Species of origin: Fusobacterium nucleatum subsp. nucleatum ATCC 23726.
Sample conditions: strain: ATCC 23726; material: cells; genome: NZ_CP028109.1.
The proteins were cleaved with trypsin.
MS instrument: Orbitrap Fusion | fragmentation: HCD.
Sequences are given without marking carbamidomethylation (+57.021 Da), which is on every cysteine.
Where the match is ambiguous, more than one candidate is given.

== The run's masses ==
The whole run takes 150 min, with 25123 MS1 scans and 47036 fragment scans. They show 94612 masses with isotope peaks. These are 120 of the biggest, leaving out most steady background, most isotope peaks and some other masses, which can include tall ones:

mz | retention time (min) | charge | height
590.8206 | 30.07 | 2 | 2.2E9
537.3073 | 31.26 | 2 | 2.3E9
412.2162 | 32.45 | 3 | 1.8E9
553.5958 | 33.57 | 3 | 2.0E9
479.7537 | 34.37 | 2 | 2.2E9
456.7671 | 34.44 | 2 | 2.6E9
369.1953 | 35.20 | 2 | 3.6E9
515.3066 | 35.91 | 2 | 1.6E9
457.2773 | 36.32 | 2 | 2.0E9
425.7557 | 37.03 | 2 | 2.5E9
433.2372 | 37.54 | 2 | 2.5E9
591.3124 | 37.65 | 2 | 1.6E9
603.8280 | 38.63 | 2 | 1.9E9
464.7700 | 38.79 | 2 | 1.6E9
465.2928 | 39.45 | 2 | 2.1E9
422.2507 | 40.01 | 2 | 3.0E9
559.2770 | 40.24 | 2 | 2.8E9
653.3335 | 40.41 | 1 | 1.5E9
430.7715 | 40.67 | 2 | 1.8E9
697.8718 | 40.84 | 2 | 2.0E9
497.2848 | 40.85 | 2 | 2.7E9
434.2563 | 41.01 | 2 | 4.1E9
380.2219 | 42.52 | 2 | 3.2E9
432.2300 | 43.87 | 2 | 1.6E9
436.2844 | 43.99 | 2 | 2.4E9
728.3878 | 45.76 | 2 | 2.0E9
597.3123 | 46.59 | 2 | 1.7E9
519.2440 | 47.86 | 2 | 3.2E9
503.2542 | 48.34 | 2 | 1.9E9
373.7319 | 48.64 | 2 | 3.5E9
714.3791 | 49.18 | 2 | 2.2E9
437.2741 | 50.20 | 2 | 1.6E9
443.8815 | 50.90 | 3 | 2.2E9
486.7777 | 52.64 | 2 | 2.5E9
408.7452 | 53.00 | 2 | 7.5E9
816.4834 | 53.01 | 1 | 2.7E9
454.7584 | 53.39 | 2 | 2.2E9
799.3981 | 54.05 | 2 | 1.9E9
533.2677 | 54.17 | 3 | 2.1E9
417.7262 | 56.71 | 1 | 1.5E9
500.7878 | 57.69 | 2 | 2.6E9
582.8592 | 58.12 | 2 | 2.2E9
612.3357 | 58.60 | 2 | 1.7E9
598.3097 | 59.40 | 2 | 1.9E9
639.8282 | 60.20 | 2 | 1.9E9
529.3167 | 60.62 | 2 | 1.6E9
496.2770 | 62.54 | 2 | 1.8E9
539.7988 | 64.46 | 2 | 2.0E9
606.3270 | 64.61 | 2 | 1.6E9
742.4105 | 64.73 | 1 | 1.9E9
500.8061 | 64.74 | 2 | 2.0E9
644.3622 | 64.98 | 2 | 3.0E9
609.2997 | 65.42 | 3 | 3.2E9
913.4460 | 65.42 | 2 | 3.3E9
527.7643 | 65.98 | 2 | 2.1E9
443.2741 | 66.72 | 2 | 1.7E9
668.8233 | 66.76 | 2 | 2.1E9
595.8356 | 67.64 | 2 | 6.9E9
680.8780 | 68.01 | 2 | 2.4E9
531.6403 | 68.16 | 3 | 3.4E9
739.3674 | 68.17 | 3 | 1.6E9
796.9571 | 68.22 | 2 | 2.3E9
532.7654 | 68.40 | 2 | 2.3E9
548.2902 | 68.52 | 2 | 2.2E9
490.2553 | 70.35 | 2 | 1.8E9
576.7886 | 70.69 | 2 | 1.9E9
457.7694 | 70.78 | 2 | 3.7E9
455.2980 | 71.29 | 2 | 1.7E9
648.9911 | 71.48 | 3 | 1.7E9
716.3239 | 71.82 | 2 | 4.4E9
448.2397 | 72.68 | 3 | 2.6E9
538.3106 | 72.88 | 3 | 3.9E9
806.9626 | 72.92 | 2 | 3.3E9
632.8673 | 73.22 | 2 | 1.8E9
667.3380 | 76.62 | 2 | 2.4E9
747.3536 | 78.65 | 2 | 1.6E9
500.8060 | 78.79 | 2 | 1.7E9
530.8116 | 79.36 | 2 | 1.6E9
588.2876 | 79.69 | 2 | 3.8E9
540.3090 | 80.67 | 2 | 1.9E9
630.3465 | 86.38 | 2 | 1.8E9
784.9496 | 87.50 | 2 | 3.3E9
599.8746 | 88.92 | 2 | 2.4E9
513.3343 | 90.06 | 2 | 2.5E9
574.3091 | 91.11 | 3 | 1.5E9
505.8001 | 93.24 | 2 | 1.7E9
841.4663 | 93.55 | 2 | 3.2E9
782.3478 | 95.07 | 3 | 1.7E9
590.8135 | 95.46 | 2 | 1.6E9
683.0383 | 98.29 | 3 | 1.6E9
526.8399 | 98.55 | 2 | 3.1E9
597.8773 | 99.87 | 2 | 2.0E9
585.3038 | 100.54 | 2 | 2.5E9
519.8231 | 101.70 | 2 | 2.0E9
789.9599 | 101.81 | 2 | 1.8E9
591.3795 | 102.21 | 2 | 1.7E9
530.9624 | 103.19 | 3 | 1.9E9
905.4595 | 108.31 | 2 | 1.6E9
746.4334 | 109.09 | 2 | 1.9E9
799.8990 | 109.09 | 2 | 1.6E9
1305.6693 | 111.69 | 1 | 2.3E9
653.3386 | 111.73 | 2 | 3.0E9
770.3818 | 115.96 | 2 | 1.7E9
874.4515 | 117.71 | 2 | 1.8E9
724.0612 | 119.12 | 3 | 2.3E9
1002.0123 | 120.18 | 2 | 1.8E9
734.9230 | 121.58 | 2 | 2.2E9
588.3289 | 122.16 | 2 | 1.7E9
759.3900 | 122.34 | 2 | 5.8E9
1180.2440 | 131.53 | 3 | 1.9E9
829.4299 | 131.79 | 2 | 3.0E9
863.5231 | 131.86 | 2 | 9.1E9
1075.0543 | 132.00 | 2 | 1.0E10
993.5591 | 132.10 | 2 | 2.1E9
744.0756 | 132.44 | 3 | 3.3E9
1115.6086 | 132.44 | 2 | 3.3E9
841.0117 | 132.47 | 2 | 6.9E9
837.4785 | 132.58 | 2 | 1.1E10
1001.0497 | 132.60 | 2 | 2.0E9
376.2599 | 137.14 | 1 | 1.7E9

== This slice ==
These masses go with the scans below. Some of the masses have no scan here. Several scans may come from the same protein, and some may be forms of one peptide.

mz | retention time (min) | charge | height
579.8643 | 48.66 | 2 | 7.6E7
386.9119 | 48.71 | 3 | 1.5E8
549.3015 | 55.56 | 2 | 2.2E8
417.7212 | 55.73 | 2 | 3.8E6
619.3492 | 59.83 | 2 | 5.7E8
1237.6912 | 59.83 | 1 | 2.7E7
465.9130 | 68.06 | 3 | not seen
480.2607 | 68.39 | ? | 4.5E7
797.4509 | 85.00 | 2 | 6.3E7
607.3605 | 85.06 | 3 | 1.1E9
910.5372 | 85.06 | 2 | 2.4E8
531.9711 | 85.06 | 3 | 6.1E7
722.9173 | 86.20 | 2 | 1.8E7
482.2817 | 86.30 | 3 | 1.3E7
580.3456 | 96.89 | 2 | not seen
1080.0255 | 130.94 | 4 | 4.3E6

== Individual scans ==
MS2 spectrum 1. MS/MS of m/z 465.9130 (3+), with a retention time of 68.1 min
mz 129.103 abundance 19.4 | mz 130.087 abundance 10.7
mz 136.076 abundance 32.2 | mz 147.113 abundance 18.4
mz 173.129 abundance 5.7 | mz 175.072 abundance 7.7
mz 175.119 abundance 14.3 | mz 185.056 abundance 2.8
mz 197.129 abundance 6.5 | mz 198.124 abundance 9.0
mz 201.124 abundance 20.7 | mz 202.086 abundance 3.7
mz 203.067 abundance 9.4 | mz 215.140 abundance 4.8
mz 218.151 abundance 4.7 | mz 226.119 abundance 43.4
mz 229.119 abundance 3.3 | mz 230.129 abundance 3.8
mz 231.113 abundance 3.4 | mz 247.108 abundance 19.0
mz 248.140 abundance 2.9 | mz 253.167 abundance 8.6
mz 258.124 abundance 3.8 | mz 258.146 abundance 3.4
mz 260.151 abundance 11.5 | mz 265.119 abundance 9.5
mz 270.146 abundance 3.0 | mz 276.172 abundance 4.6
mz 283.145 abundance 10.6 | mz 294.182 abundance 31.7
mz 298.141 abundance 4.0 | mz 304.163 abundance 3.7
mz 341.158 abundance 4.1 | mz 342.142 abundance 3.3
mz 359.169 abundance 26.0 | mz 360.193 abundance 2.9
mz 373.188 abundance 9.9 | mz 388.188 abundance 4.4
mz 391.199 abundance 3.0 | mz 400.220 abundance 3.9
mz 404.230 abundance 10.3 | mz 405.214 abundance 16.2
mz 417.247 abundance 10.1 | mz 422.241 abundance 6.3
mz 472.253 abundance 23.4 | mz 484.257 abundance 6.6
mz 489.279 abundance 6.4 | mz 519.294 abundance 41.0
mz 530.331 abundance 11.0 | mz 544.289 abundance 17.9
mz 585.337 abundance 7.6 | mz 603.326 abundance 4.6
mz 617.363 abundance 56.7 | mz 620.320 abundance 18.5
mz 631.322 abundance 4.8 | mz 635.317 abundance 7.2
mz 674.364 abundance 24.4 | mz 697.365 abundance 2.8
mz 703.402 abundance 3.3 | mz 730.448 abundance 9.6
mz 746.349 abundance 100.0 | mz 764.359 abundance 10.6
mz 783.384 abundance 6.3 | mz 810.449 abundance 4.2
Best hit: EYLRSDIPQFK, probability 0.99
From: Large ribosomal subunit protein bL19 (rplS, Q8RG80)
Identified fragments:
| m/z | ion |
|---|---|
| 129.103 | y1-H2O |
| 130.087 | y1-NH3 |
| 136.076 | imm Y |
| 147.113 | y1 |
| 260.151 | y4^2 |
| 265.119 | a2 |
| 276.172 | y2-H2O |
| 294.182 | y2 |
| 341.158 | int(RSD-H2O) |
| 359.169 | int(RSD) |
| 373.188 | int(PQF) |
| 388.188 | b3-H2O |
| 404.230 | y3-H2O |
| 405.214 | y3-NH3 |
| 422.241 | y3 |
| 472.253 | int(LRSD) |
| 519.294 | y4 |
| 544.289 | b4-H2O |
| 631.322 | b5-H2O |
| 746.349 | b6-H2O |
| 764.359 | b6 |

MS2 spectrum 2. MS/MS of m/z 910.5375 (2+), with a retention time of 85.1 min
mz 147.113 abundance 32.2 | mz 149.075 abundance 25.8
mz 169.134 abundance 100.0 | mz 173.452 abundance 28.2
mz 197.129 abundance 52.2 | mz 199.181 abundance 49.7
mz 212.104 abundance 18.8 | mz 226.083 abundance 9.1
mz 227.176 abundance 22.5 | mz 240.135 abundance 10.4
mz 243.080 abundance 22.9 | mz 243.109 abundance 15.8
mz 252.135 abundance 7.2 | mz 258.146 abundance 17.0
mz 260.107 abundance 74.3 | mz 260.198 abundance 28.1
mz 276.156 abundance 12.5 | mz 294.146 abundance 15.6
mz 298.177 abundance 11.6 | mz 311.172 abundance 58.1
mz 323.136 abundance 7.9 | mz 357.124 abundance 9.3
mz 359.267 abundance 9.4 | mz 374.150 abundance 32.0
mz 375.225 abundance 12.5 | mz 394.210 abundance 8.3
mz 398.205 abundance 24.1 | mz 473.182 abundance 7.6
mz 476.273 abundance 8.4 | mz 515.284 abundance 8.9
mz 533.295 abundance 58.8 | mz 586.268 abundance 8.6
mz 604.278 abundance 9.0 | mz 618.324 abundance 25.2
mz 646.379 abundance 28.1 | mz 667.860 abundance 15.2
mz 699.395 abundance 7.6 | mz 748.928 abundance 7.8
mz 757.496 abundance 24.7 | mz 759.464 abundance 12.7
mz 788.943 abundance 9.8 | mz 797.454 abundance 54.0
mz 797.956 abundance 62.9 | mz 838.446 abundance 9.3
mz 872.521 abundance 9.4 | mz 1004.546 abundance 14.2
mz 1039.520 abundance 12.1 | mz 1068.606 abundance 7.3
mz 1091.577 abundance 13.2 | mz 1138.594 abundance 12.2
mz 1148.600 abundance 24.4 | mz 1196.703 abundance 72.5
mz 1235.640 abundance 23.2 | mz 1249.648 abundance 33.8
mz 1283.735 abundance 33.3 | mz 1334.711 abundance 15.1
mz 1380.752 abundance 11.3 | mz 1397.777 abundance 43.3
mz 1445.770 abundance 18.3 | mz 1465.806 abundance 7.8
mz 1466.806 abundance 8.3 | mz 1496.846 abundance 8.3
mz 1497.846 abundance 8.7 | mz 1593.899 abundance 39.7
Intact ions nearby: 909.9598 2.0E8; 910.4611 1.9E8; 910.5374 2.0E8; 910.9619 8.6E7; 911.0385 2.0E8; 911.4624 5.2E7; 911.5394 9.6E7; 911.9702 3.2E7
Best hit: IIPVNSPNIDRIEVLK, probability 0.99
From: Large ribosomal subunit protein bL19 (rplS, Q8RG80)
Identified fragments:
| m/z | ion |
|---|---|
| 147.113 | y1 |
| 199.181 | a2 |
| 227.176 | b2 |
| 260.198 | y2 |
| 311.172 | int(PVN) |
| 359.267 | y3 |
| 398.205 | int(PVNS) |
| 699.395 | y12^2 |
| 748.928 | y13^2 |
| 757.496 | y6 |
| 788.943 | y14-NH3^2 |
| 797.454 | y14^2 |
| 797.956 | y14^2 M+1 |
| 872.521 | y7 |
| 1196.703 | y10 |
| 1283.735 | y11 |
| 1380.752 | y12-NH3 |
| 1397.777 | y12 |
| 1496.846 | y13 |
| 1497.846 | y13 M+1 |
| 1593.899 | y14 |

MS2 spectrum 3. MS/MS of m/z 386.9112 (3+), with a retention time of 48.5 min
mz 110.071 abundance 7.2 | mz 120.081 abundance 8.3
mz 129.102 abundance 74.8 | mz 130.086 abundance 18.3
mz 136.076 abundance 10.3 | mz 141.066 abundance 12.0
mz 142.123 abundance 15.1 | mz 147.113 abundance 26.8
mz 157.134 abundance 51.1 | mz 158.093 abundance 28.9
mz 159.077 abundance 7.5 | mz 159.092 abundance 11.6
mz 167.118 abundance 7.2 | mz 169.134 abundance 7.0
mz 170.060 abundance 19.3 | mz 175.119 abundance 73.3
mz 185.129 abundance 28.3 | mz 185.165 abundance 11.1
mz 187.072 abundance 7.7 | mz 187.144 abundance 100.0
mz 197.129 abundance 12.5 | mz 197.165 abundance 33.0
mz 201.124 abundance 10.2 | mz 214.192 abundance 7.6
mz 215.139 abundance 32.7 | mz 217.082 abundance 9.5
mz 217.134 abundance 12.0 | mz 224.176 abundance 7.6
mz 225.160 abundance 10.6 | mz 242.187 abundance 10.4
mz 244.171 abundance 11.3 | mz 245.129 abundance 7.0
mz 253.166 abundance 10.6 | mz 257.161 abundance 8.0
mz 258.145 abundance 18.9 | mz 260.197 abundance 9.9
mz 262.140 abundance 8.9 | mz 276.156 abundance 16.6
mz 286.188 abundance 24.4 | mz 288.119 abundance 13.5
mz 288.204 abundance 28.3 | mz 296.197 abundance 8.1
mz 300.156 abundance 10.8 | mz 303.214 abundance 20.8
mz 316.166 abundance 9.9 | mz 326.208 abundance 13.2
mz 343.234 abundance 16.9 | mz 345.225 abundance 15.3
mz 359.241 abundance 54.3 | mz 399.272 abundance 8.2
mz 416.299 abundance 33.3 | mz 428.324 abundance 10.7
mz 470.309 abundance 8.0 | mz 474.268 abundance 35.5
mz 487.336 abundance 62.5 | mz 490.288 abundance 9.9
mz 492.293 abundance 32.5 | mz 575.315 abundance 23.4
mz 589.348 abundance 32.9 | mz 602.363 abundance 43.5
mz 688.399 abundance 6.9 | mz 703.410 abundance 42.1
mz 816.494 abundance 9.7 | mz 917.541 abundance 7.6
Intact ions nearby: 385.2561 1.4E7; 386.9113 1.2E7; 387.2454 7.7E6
Best hit: KITLTDAIRK, probability 0.99
From: Ribosome hibernation promoting factor (raiA, D5RD85)
Identified fragments:
| m/z | ion |
|---|---|
| 129.102 | y1-H2O |
| 130.086 | y1-NH3 |
| 147.113 | y1 |
| 214.192 | a2 |
| 224.176 | b2-H2O |
| 225.160 | b2-NH3 |
| 242.187 | b2 |
| 244.171 | y4^2 |
| 286.188 | y2-NH3 |
| 288.119 | int(TDA) |
| 300.156 | int(DAI) |
| 303.214 | y2 |
| 326.208 | b3-NH3 |
| 343.234 | b3 |
| 399.272 | y3-NH3 |
| 416.299 | y3 |
| 470.309 | y4-NH3 |
| 487.336 | y4 |
| 602.363 | y5 |
| 703.410 | y6 |
| 816.494 | y7 |
| 917.541 | y8 |

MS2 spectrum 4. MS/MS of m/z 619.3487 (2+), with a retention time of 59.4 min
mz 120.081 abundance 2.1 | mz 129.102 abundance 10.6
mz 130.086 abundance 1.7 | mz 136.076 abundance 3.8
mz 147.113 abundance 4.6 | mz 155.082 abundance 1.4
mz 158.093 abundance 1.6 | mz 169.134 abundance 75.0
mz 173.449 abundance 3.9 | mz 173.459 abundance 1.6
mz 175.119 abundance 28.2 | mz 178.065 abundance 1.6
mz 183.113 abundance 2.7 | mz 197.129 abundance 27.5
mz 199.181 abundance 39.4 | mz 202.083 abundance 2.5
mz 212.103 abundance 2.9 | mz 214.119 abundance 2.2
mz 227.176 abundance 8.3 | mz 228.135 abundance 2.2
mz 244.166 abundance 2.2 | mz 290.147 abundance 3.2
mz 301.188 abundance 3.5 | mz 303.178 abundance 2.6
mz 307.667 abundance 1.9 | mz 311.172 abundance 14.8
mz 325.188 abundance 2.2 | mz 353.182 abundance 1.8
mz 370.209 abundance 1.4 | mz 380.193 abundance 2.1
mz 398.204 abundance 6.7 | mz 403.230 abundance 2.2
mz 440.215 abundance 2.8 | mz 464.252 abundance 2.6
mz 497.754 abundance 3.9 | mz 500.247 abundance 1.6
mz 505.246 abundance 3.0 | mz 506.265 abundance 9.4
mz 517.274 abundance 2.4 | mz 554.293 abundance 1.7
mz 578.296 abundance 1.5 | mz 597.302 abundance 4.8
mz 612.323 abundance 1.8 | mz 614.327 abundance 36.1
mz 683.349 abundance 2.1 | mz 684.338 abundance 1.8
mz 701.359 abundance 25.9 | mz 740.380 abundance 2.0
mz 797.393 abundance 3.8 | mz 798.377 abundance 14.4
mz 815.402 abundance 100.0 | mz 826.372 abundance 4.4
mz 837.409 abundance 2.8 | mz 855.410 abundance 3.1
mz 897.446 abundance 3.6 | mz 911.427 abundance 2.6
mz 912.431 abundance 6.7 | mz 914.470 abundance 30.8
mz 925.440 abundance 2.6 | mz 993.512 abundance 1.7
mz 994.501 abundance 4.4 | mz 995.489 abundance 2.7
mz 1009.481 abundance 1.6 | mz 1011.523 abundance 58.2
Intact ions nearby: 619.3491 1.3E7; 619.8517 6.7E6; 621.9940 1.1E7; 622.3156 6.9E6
Relative to scan 2, the neutral mass is about 582.38 Da lighter. Recurring here: that scan's b2. Shifted by that mass: scan 2's y6 to 175.119 (y1 here), y7 to 290.147 (y2 here), y10 to 614.327 (y5 here), y11 to 701.359 (y6 here), y12 to 815.402 (y7 here).
Best hit: IIPVNSPNIDR, probability 0.99
From: Large ribosomal subunit protein bL19 (rplS, Q8RG80)
Identified fragments:
| m/z | ion |
|---|---|
| 158.093 | y1-NH3 |
| 169.134 | int(PV-CO) |
| 175.119 | y1 |
| 197.129 | int(PV) |
| 199.181 | a2 |
| 202.083 | int(NS) |
| 212.103 | int(PN) |
| 214.119 | int(VN) |
| 227.176 | b2 |
| 228.135 | int(NI) |
| 290.147 | y2 |
| 307.667 | y5^2 |
| 311.172 | int(PVN) |
| 325.188 | int(PNI) |
| 398.204 | int(PVNS) |
| 403.230 | y3 |
| 440.215 | int(PNID) |
| 497.754 | y9-NH3^2 |
| 500.247 | y4-NH3 |
| 506.265 | y9^2 |
| 517.274 | y4 |
| 554.293 | y10-NH3^2 |
| 597.302 | y5-NH3 |
| 614.327 | y5 |
| 683.349 | y6-H2O |
| 684.338 | y6-NH3 |
| 701.359 | y6 |
| 797.393 | y7-H2O |
| 798.377 | y7-NH3 |
| 815.402 | y7 |
| 897.446 | y8-NH3 |
| 914.470 | y8 |
| 993.512 | y9-H2O |
| 994.501 | y9-NH3 |
| 1011.523 | y9 |

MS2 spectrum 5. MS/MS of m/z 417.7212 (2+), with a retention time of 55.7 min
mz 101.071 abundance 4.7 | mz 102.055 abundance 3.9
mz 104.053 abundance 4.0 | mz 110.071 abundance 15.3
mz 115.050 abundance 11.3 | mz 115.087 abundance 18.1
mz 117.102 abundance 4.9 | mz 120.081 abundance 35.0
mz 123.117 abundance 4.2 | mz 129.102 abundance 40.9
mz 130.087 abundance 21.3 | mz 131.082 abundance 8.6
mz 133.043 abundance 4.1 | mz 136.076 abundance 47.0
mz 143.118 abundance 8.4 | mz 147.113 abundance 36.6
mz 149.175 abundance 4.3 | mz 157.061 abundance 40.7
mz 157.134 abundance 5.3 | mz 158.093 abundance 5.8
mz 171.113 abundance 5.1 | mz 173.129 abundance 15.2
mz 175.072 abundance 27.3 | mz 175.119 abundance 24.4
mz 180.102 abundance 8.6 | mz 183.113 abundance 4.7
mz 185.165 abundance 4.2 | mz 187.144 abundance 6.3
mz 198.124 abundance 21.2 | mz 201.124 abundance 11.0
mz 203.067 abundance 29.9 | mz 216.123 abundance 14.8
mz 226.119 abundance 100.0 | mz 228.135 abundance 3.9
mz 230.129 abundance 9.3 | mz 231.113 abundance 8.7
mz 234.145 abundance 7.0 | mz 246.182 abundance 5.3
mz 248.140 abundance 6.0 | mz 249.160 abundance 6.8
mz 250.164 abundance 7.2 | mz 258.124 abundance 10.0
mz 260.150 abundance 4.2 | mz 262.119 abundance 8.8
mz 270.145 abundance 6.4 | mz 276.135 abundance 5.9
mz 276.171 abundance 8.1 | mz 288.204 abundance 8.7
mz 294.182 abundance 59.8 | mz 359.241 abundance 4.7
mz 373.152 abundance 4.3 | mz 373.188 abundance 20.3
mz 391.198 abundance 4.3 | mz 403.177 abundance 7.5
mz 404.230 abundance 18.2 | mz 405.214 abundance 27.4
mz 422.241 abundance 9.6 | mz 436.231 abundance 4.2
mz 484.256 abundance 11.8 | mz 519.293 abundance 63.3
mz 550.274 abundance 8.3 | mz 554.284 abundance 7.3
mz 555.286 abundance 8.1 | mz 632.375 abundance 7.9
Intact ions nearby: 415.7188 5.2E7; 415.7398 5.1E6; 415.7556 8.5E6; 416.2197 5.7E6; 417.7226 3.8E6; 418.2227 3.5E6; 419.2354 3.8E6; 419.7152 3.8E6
Against scan 1, this peptide measures about 561.29 Da lighter. Shared peaks include that scan's y1, y2, y3, y4 and y4^2. Moved by the same mass: that scan's b6 to 203.067 (b2 here).
Best hit: SDIPQFK, probability 0.99
From: Large ribosomal subunit protein bL19 (rplS, Q8RG80)
Identified fragments:
| m/z | ion |
|---|---|
| 101.071 | imm Q |
| 120.081 | imm F |
| 129.102 | y1-H2O |
| 130.087 | y1-NH3 |
| 147.113 | y1 |
| 175.072 | a2 |
| 203.067 | b2 |
| 260.150 | y4^2 |
| 276.171 | y2-H2O |
| 294.182 | y2 |
| 373.188 | int(PQF) |
| 404.230 | y3-H2O |
| 405.214 | y3-NH3 |
| 422.241 | y3 |
| 519.293 | y4 |
| 632.375 | y5 |

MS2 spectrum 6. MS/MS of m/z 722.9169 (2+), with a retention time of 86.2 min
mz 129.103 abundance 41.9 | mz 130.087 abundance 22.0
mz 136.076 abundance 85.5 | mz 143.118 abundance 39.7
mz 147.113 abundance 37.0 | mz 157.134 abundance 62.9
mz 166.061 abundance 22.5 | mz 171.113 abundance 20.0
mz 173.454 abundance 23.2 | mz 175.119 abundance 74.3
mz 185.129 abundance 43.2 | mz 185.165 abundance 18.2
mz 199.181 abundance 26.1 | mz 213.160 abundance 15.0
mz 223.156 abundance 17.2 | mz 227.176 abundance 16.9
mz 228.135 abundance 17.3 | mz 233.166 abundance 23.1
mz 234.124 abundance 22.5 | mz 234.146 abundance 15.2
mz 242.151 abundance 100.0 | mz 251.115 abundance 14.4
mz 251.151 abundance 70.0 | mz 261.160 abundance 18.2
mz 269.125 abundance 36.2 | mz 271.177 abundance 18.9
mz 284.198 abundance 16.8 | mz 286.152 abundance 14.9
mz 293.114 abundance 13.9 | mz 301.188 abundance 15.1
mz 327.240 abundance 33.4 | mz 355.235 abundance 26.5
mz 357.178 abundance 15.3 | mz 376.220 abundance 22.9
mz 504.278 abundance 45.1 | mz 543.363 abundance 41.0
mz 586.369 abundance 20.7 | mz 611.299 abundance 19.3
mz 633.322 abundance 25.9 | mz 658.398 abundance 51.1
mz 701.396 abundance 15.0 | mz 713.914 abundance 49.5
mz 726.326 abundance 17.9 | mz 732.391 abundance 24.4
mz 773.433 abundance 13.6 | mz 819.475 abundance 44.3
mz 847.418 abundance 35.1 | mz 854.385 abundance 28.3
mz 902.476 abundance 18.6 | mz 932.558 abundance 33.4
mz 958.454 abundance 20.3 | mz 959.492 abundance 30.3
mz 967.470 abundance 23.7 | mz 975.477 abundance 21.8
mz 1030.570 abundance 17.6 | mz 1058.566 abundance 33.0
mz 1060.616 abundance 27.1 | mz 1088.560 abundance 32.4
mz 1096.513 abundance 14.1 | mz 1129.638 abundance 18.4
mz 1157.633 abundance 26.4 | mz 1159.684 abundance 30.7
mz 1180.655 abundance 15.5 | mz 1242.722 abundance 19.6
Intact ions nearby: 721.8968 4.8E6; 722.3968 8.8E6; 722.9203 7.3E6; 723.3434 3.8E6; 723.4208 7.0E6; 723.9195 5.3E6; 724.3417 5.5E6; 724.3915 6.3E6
Best hit: ERVQLFEGVVIR, probability 0.99
From: Large ribosomal subunit protein bL19 (rplS, Q8RG80)
Identified fragments:
| m/z | ion |
|---|---|
| 175.119 | y1 |
| 269.125 | b2-NH3 |
| 271.177 | y2-NH3 |
| 286.152 | b2 |
| 543.363 | y5 |
| 658.398 | y11^2 |
| 713.914 | parent-H2O^2 |
| 773.433 | b6 |
| 819.475 | y7 |
| 902.476 | b7 |
| 932.558 | y8 |
| 959.492 | b8 |
| 1030.570 | a9 |
| 1058.566 | b9 |
| 1060.616 | y9 |
| 1129.638 | a10 |
| 1157.633 | b10 |
| 1159.684 | y10 |

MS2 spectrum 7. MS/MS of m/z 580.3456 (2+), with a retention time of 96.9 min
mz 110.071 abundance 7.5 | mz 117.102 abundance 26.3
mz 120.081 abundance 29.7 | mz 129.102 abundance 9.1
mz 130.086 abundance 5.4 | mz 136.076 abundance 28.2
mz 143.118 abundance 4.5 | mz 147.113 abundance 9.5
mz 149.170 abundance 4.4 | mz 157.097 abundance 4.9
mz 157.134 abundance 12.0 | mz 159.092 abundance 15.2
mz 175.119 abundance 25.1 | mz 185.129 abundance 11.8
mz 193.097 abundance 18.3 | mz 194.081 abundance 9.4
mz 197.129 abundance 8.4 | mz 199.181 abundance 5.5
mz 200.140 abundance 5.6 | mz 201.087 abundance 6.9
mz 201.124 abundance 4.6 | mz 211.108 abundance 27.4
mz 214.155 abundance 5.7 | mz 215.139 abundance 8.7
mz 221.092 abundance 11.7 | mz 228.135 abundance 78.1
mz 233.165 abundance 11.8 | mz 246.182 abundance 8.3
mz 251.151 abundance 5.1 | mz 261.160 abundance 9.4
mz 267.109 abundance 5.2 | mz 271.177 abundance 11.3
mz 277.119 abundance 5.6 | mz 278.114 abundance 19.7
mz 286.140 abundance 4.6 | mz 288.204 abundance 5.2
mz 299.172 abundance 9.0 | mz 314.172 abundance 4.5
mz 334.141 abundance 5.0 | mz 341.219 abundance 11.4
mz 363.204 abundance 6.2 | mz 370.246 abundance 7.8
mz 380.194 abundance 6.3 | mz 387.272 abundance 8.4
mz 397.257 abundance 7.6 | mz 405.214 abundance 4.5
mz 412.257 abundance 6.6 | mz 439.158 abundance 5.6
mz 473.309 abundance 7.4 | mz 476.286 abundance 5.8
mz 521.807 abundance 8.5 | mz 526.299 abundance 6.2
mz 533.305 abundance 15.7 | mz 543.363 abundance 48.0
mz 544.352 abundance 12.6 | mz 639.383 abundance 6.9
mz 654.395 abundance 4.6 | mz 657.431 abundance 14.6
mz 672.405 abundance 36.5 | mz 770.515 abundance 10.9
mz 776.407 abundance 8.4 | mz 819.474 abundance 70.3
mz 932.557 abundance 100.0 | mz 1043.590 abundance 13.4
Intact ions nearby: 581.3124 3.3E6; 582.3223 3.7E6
Compared with scan 6, the neutral mass is about 285.14 Da lighter. Recurring here: that scan's y1, y5, y7 and y8.
Best hit: VQLFEGVVIR, probability 0.99
From: Large ribosomal subunit protein bL19 (rplS, Q8RG80)
Identified fragments:
| m/z | ion |
|---|---|
| 120.081 | imm F |
| 129.102 | int(GV-CO) |
| 157.097 | int(GV) |
| 175.119 | y1 |
| 200.140 | a2 |
| 211.108 | b2-NH3 |
| 228.135 | b2 |
| 233.165 | int(LF-CO) |
| 261.160 | int(LF) |
| 271.177 | y2-NH3 |
| 277.119 | int(FE) |
| 286.140 | int(EGV) |
| 288.204 | y2 |
| 334.141 | int(FEG) |
| 341.219 | b3 |
| 370.246 | y3-NH3 |
| 387.272 | y3 |
| 521.807 | y9-H2O^2 |
| 543.363 | y5 |
| 654.395 | y6-H2O |
| 672.405 | y6 |
| 819.474 | y7 |
| 932.557 | y8 |
| 1043.590 | y9-NH3 |
Probable second peptide in the scan: GDHEMYLLGWGTVTR/3 at m/z 578.95, with b4 439.158, y4 476.286, y5 533.305, y7 776.407

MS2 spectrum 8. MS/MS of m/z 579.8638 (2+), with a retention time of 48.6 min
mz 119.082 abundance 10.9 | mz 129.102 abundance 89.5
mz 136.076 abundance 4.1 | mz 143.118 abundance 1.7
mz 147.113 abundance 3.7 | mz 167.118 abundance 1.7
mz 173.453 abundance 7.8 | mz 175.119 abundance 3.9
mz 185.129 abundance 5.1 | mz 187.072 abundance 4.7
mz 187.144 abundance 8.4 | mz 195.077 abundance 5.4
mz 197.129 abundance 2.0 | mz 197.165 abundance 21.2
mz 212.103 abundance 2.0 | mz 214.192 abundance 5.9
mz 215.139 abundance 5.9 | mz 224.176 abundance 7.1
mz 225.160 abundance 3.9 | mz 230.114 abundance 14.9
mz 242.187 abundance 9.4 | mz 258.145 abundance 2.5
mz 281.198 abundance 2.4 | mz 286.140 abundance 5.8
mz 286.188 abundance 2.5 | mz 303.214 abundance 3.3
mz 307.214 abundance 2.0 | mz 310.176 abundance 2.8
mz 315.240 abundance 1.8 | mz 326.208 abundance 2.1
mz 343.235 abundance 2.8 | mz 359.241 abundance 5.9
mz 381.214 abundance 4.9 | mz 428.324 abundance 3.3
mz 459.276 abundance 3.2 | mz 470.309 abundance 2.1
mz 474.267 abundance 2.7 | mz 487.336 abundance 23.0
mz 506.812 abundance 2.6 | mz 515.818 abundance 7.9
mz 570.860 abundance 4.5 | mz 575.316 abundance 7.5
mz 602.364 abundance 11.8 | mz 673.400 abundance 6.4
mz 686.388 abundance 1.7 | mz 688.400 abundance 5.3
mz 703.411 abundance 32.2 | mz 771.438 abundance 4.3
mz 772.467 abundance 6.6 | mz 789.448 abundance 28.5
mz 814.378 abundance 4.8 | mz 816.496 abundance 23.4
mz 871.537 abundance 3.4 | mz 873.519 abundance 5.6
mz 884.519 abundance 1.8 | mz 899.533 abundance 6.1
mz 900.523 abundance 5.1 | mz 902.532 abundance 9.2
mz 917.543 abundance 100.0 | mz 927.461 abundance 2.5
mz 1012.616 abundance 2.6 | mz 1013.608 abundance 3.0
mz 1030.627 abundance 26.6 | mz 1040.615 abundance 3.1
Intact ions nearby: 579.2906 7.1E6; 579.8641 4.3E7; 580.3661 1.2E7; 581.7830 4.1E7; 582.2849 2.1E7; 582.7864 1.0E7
Same neutral mass as scan 3, at another charge and at about the same time. The peaks in common include scan 3's b3, y1, y2, y4, y5, y6, y7 and y8.
Best hit: KITLTDAIRK, probability 0.99
From: Ribosome hibernation promoting factor (raiA, D5RD85)
Identified fragments:
| m/z | ion |
|---|---|
| 129.102 | y1-H2O |
| 147.113 | y1 |
| 185.129 | int(AI) |
| 187.072 | int(DA) |
| 187.144 | int(IT-CO) |
| 197.129 | int(IT-H2O) |
| 214.192 | a2 |
| 215.139 | int(IT) |
| 224.176 | b2-H2O |
| 225.160 | b2-NH3 |
| 242.187 | b2 |
| 286.188 | y2-NH3 |
| 303.214 | y2 |
| 315.240 | a3 |
| 326.208 | b3-NH3 |
| 343.235 | b3 |
| 459.276 | y8^2 |
| 470.309 | y4-NH3 |
| 487.336 | y4 |
| 506.812 | b9^2 |
| 515.818 | y9^2 |
| 570.860 | parent-H2O^2 |
| 602.364 | y5 |
| 686.388 | y6-NH3 |
| 703.411 | y6 |
| 816.496 | y7 |
| 899.533 | y8-H2O |
| 900.523 | y8-NH3 |
| 917.543 | y8 |
| 1012.616 | b9 |
| 1013.608 | y9-NH3 |
| 1030.627 | y9 |

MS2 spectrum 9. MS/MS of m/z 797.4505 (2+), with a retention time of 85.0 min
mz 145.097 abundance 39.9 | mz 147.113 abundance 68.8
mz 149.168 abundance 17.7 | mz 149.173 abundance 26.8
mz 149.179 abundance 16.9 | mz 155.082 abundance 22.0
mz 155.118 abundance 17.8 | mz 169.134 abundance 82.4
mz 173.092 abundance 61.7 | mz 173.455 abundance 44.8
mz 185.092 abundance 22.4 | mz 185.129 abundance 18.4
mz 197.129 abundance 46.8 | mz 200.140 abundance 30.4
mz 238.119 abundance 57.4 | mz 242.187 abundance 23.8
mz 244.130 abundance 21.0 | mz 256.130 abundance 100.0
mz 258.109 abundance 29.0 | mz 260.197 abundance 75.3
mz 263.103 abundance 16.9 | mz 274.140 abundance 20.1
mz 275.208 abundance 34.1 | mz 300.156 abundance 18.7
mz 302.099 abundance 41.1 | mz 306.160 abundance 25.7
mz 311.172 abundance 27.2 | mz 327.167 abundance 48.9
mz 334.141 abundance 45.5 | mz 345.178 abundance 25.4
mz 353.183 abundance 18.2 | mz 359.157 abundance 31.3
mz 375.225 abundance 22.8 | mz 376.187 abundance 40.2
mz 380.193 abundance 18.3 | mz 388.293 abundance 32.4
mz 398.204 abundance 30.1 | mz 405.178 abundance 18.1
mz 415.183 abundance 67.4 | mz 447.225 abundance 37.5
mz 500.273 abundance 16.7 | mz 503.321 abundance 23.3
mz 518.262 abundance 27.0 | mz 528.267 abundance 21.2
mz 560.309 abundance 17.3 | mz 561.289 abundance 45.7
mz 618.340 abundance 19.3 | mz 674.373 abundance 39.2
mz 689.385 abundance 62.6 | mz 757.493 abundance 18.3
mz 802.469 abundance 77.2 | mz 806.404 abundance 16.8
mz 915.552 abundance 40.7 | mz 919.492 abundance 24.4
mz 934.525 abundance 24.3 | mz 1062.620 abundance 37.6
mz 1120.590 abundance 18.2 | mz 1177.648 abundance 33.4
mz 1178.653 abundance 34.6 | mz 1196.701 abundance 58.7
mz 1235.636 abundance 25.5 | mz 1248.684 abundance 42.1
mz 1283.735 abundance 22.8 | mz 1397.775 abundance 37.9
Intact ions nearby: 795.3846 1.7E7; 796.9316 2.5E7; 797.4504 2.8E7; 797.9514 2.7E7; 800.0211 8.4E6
Compared with scan 2, this peptide measures about 226.17 Da lighter. Recurring here: that scan's y1, y2, y6, y10, y11 and y12.
Best hit: PVNSPNIDRIEVLK, probability 0.99
From: Large ribosomal subunit protein bL19 (rplS, Q8RG80)
Identified fragments:
| m/z | ion |
|---|---|
| 147.113 | y1 |
| 169.134 | a2 |
| 197.129 | b2 |
| 242.187 | y2-H2O |
| 260.197 | y2 |
| 311.172 | b3 |
| 380.193 | b4-H2O |
| 398.204 | b4 |
| 757.493 | y6 |
| 1196.701 | y10 |
| 1235.636 | b11 |
| 1283.735 | y11 |
| 1397.775 | y12 |

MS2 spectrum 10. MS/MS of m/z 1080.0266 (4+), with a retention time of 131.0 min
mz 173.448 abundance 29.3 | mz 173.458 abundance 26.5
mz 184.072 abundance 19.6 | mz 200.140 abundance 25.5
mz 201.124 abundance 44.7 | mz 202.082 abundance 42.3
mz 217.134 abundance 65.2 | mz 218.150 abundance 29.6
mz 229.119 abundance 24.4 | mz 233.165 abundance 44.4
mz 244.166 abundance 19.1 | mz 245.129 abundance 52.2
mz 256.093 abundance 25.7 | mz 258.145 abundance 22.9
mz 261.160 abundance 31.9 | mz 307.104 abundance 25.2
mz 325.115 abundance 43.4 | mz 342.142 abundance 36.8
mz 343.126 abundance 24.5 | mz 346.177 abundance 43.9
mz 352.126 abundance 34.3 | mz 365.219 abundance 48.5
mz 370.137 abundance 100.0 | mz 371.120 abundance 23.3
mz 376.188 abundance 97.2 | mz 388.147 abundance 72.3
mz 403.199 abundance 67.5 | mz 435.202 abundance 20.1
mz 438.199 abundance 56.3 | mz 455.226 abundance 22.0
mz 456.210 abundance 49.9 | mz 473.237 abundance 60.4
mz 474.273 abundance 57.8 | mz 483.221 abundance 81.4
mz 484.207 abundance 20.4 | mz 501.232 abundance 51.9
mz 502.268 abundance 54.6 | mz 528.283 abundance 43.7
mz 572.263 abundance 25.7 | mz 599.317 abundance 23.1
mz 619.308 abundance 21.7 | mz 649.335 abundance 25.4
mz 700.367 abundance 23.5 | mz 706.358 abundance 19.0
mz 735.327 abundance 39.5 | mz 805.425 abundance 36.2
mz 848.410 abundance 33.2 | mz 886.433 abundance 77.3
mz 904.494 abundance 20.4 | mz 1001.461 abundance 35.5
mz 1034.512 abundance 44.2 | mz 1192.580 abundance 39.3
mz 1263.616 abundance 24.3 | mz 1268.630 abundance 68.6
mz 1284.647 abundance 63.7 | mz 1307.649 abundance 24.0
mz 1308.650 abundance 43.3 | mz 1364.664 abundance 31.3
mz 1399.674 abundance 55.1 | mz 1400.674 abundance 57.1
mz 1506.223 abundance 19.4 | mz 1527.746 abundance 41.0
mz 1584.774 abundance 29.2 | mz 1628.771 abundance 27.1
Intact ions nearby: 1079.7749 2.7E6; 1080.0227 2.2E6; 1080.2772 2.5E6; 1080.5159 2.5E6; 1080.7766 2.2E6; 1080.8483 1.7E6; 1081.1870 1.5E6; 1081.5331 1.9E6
Best hit: not identified
A peptide near this m/z would explain some peaks: LFDIGEGDEVITSAYTYTASASVIYHCGAK/3 at m/z 1080.18, with y2 218.150, b2 261.160, b3 376.188, y4 435.202, y5 572.263, y6 735.327, y7 848.410, y9 1034.512, y11 1192.580, y12 1263.616, y13 1364.664, y15 1628.771

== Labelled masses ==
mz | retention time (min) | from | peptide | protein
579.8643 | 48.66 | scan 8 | KITLTDAIRK | raiA
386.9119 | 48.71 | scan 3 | KITLTDAIRK | raiA
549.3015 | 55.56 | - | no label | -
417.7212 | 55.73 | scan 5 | SDIPQFK | rplS
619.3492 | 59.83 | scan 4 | IIPVNSPNIDR | rplS
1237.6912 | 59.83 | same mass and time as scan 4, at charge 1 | IIPVNSPNIDR | rplS
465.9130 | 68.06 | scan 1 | EYLRSDIPQFK | rplS
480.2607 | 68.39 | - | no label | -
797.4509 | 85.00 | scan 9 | PVNSPNIDRIEVLK | rplS
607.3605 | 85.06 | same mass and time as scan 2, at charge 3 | IIPVNSPNIDRIEVLK | rplS
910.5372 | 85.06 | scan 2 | IIPVNSPNIDRIEVLK | rplS
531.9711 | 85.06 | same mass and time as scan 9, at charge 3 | PVNSPNIDRIEVLK | rplS
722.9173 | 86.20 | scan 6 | ERVQLFEGVVIR | rplS
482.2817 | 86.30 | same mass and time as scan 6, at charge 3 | ERVQLFEGVVIR | rplS
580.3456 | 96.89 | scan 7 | VQLFEGVVIR | rplS
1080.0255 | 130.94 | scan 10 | no label | -

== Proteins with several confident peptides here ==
- Scans 1, 2, 4, 5, 6, 7 and 9: 7 peptides of Large ribosomal subunit protein bL19 (rplS, Q8RG80). These scans cover residues 12-22, 39-50 and 74-89 of its 116 residues.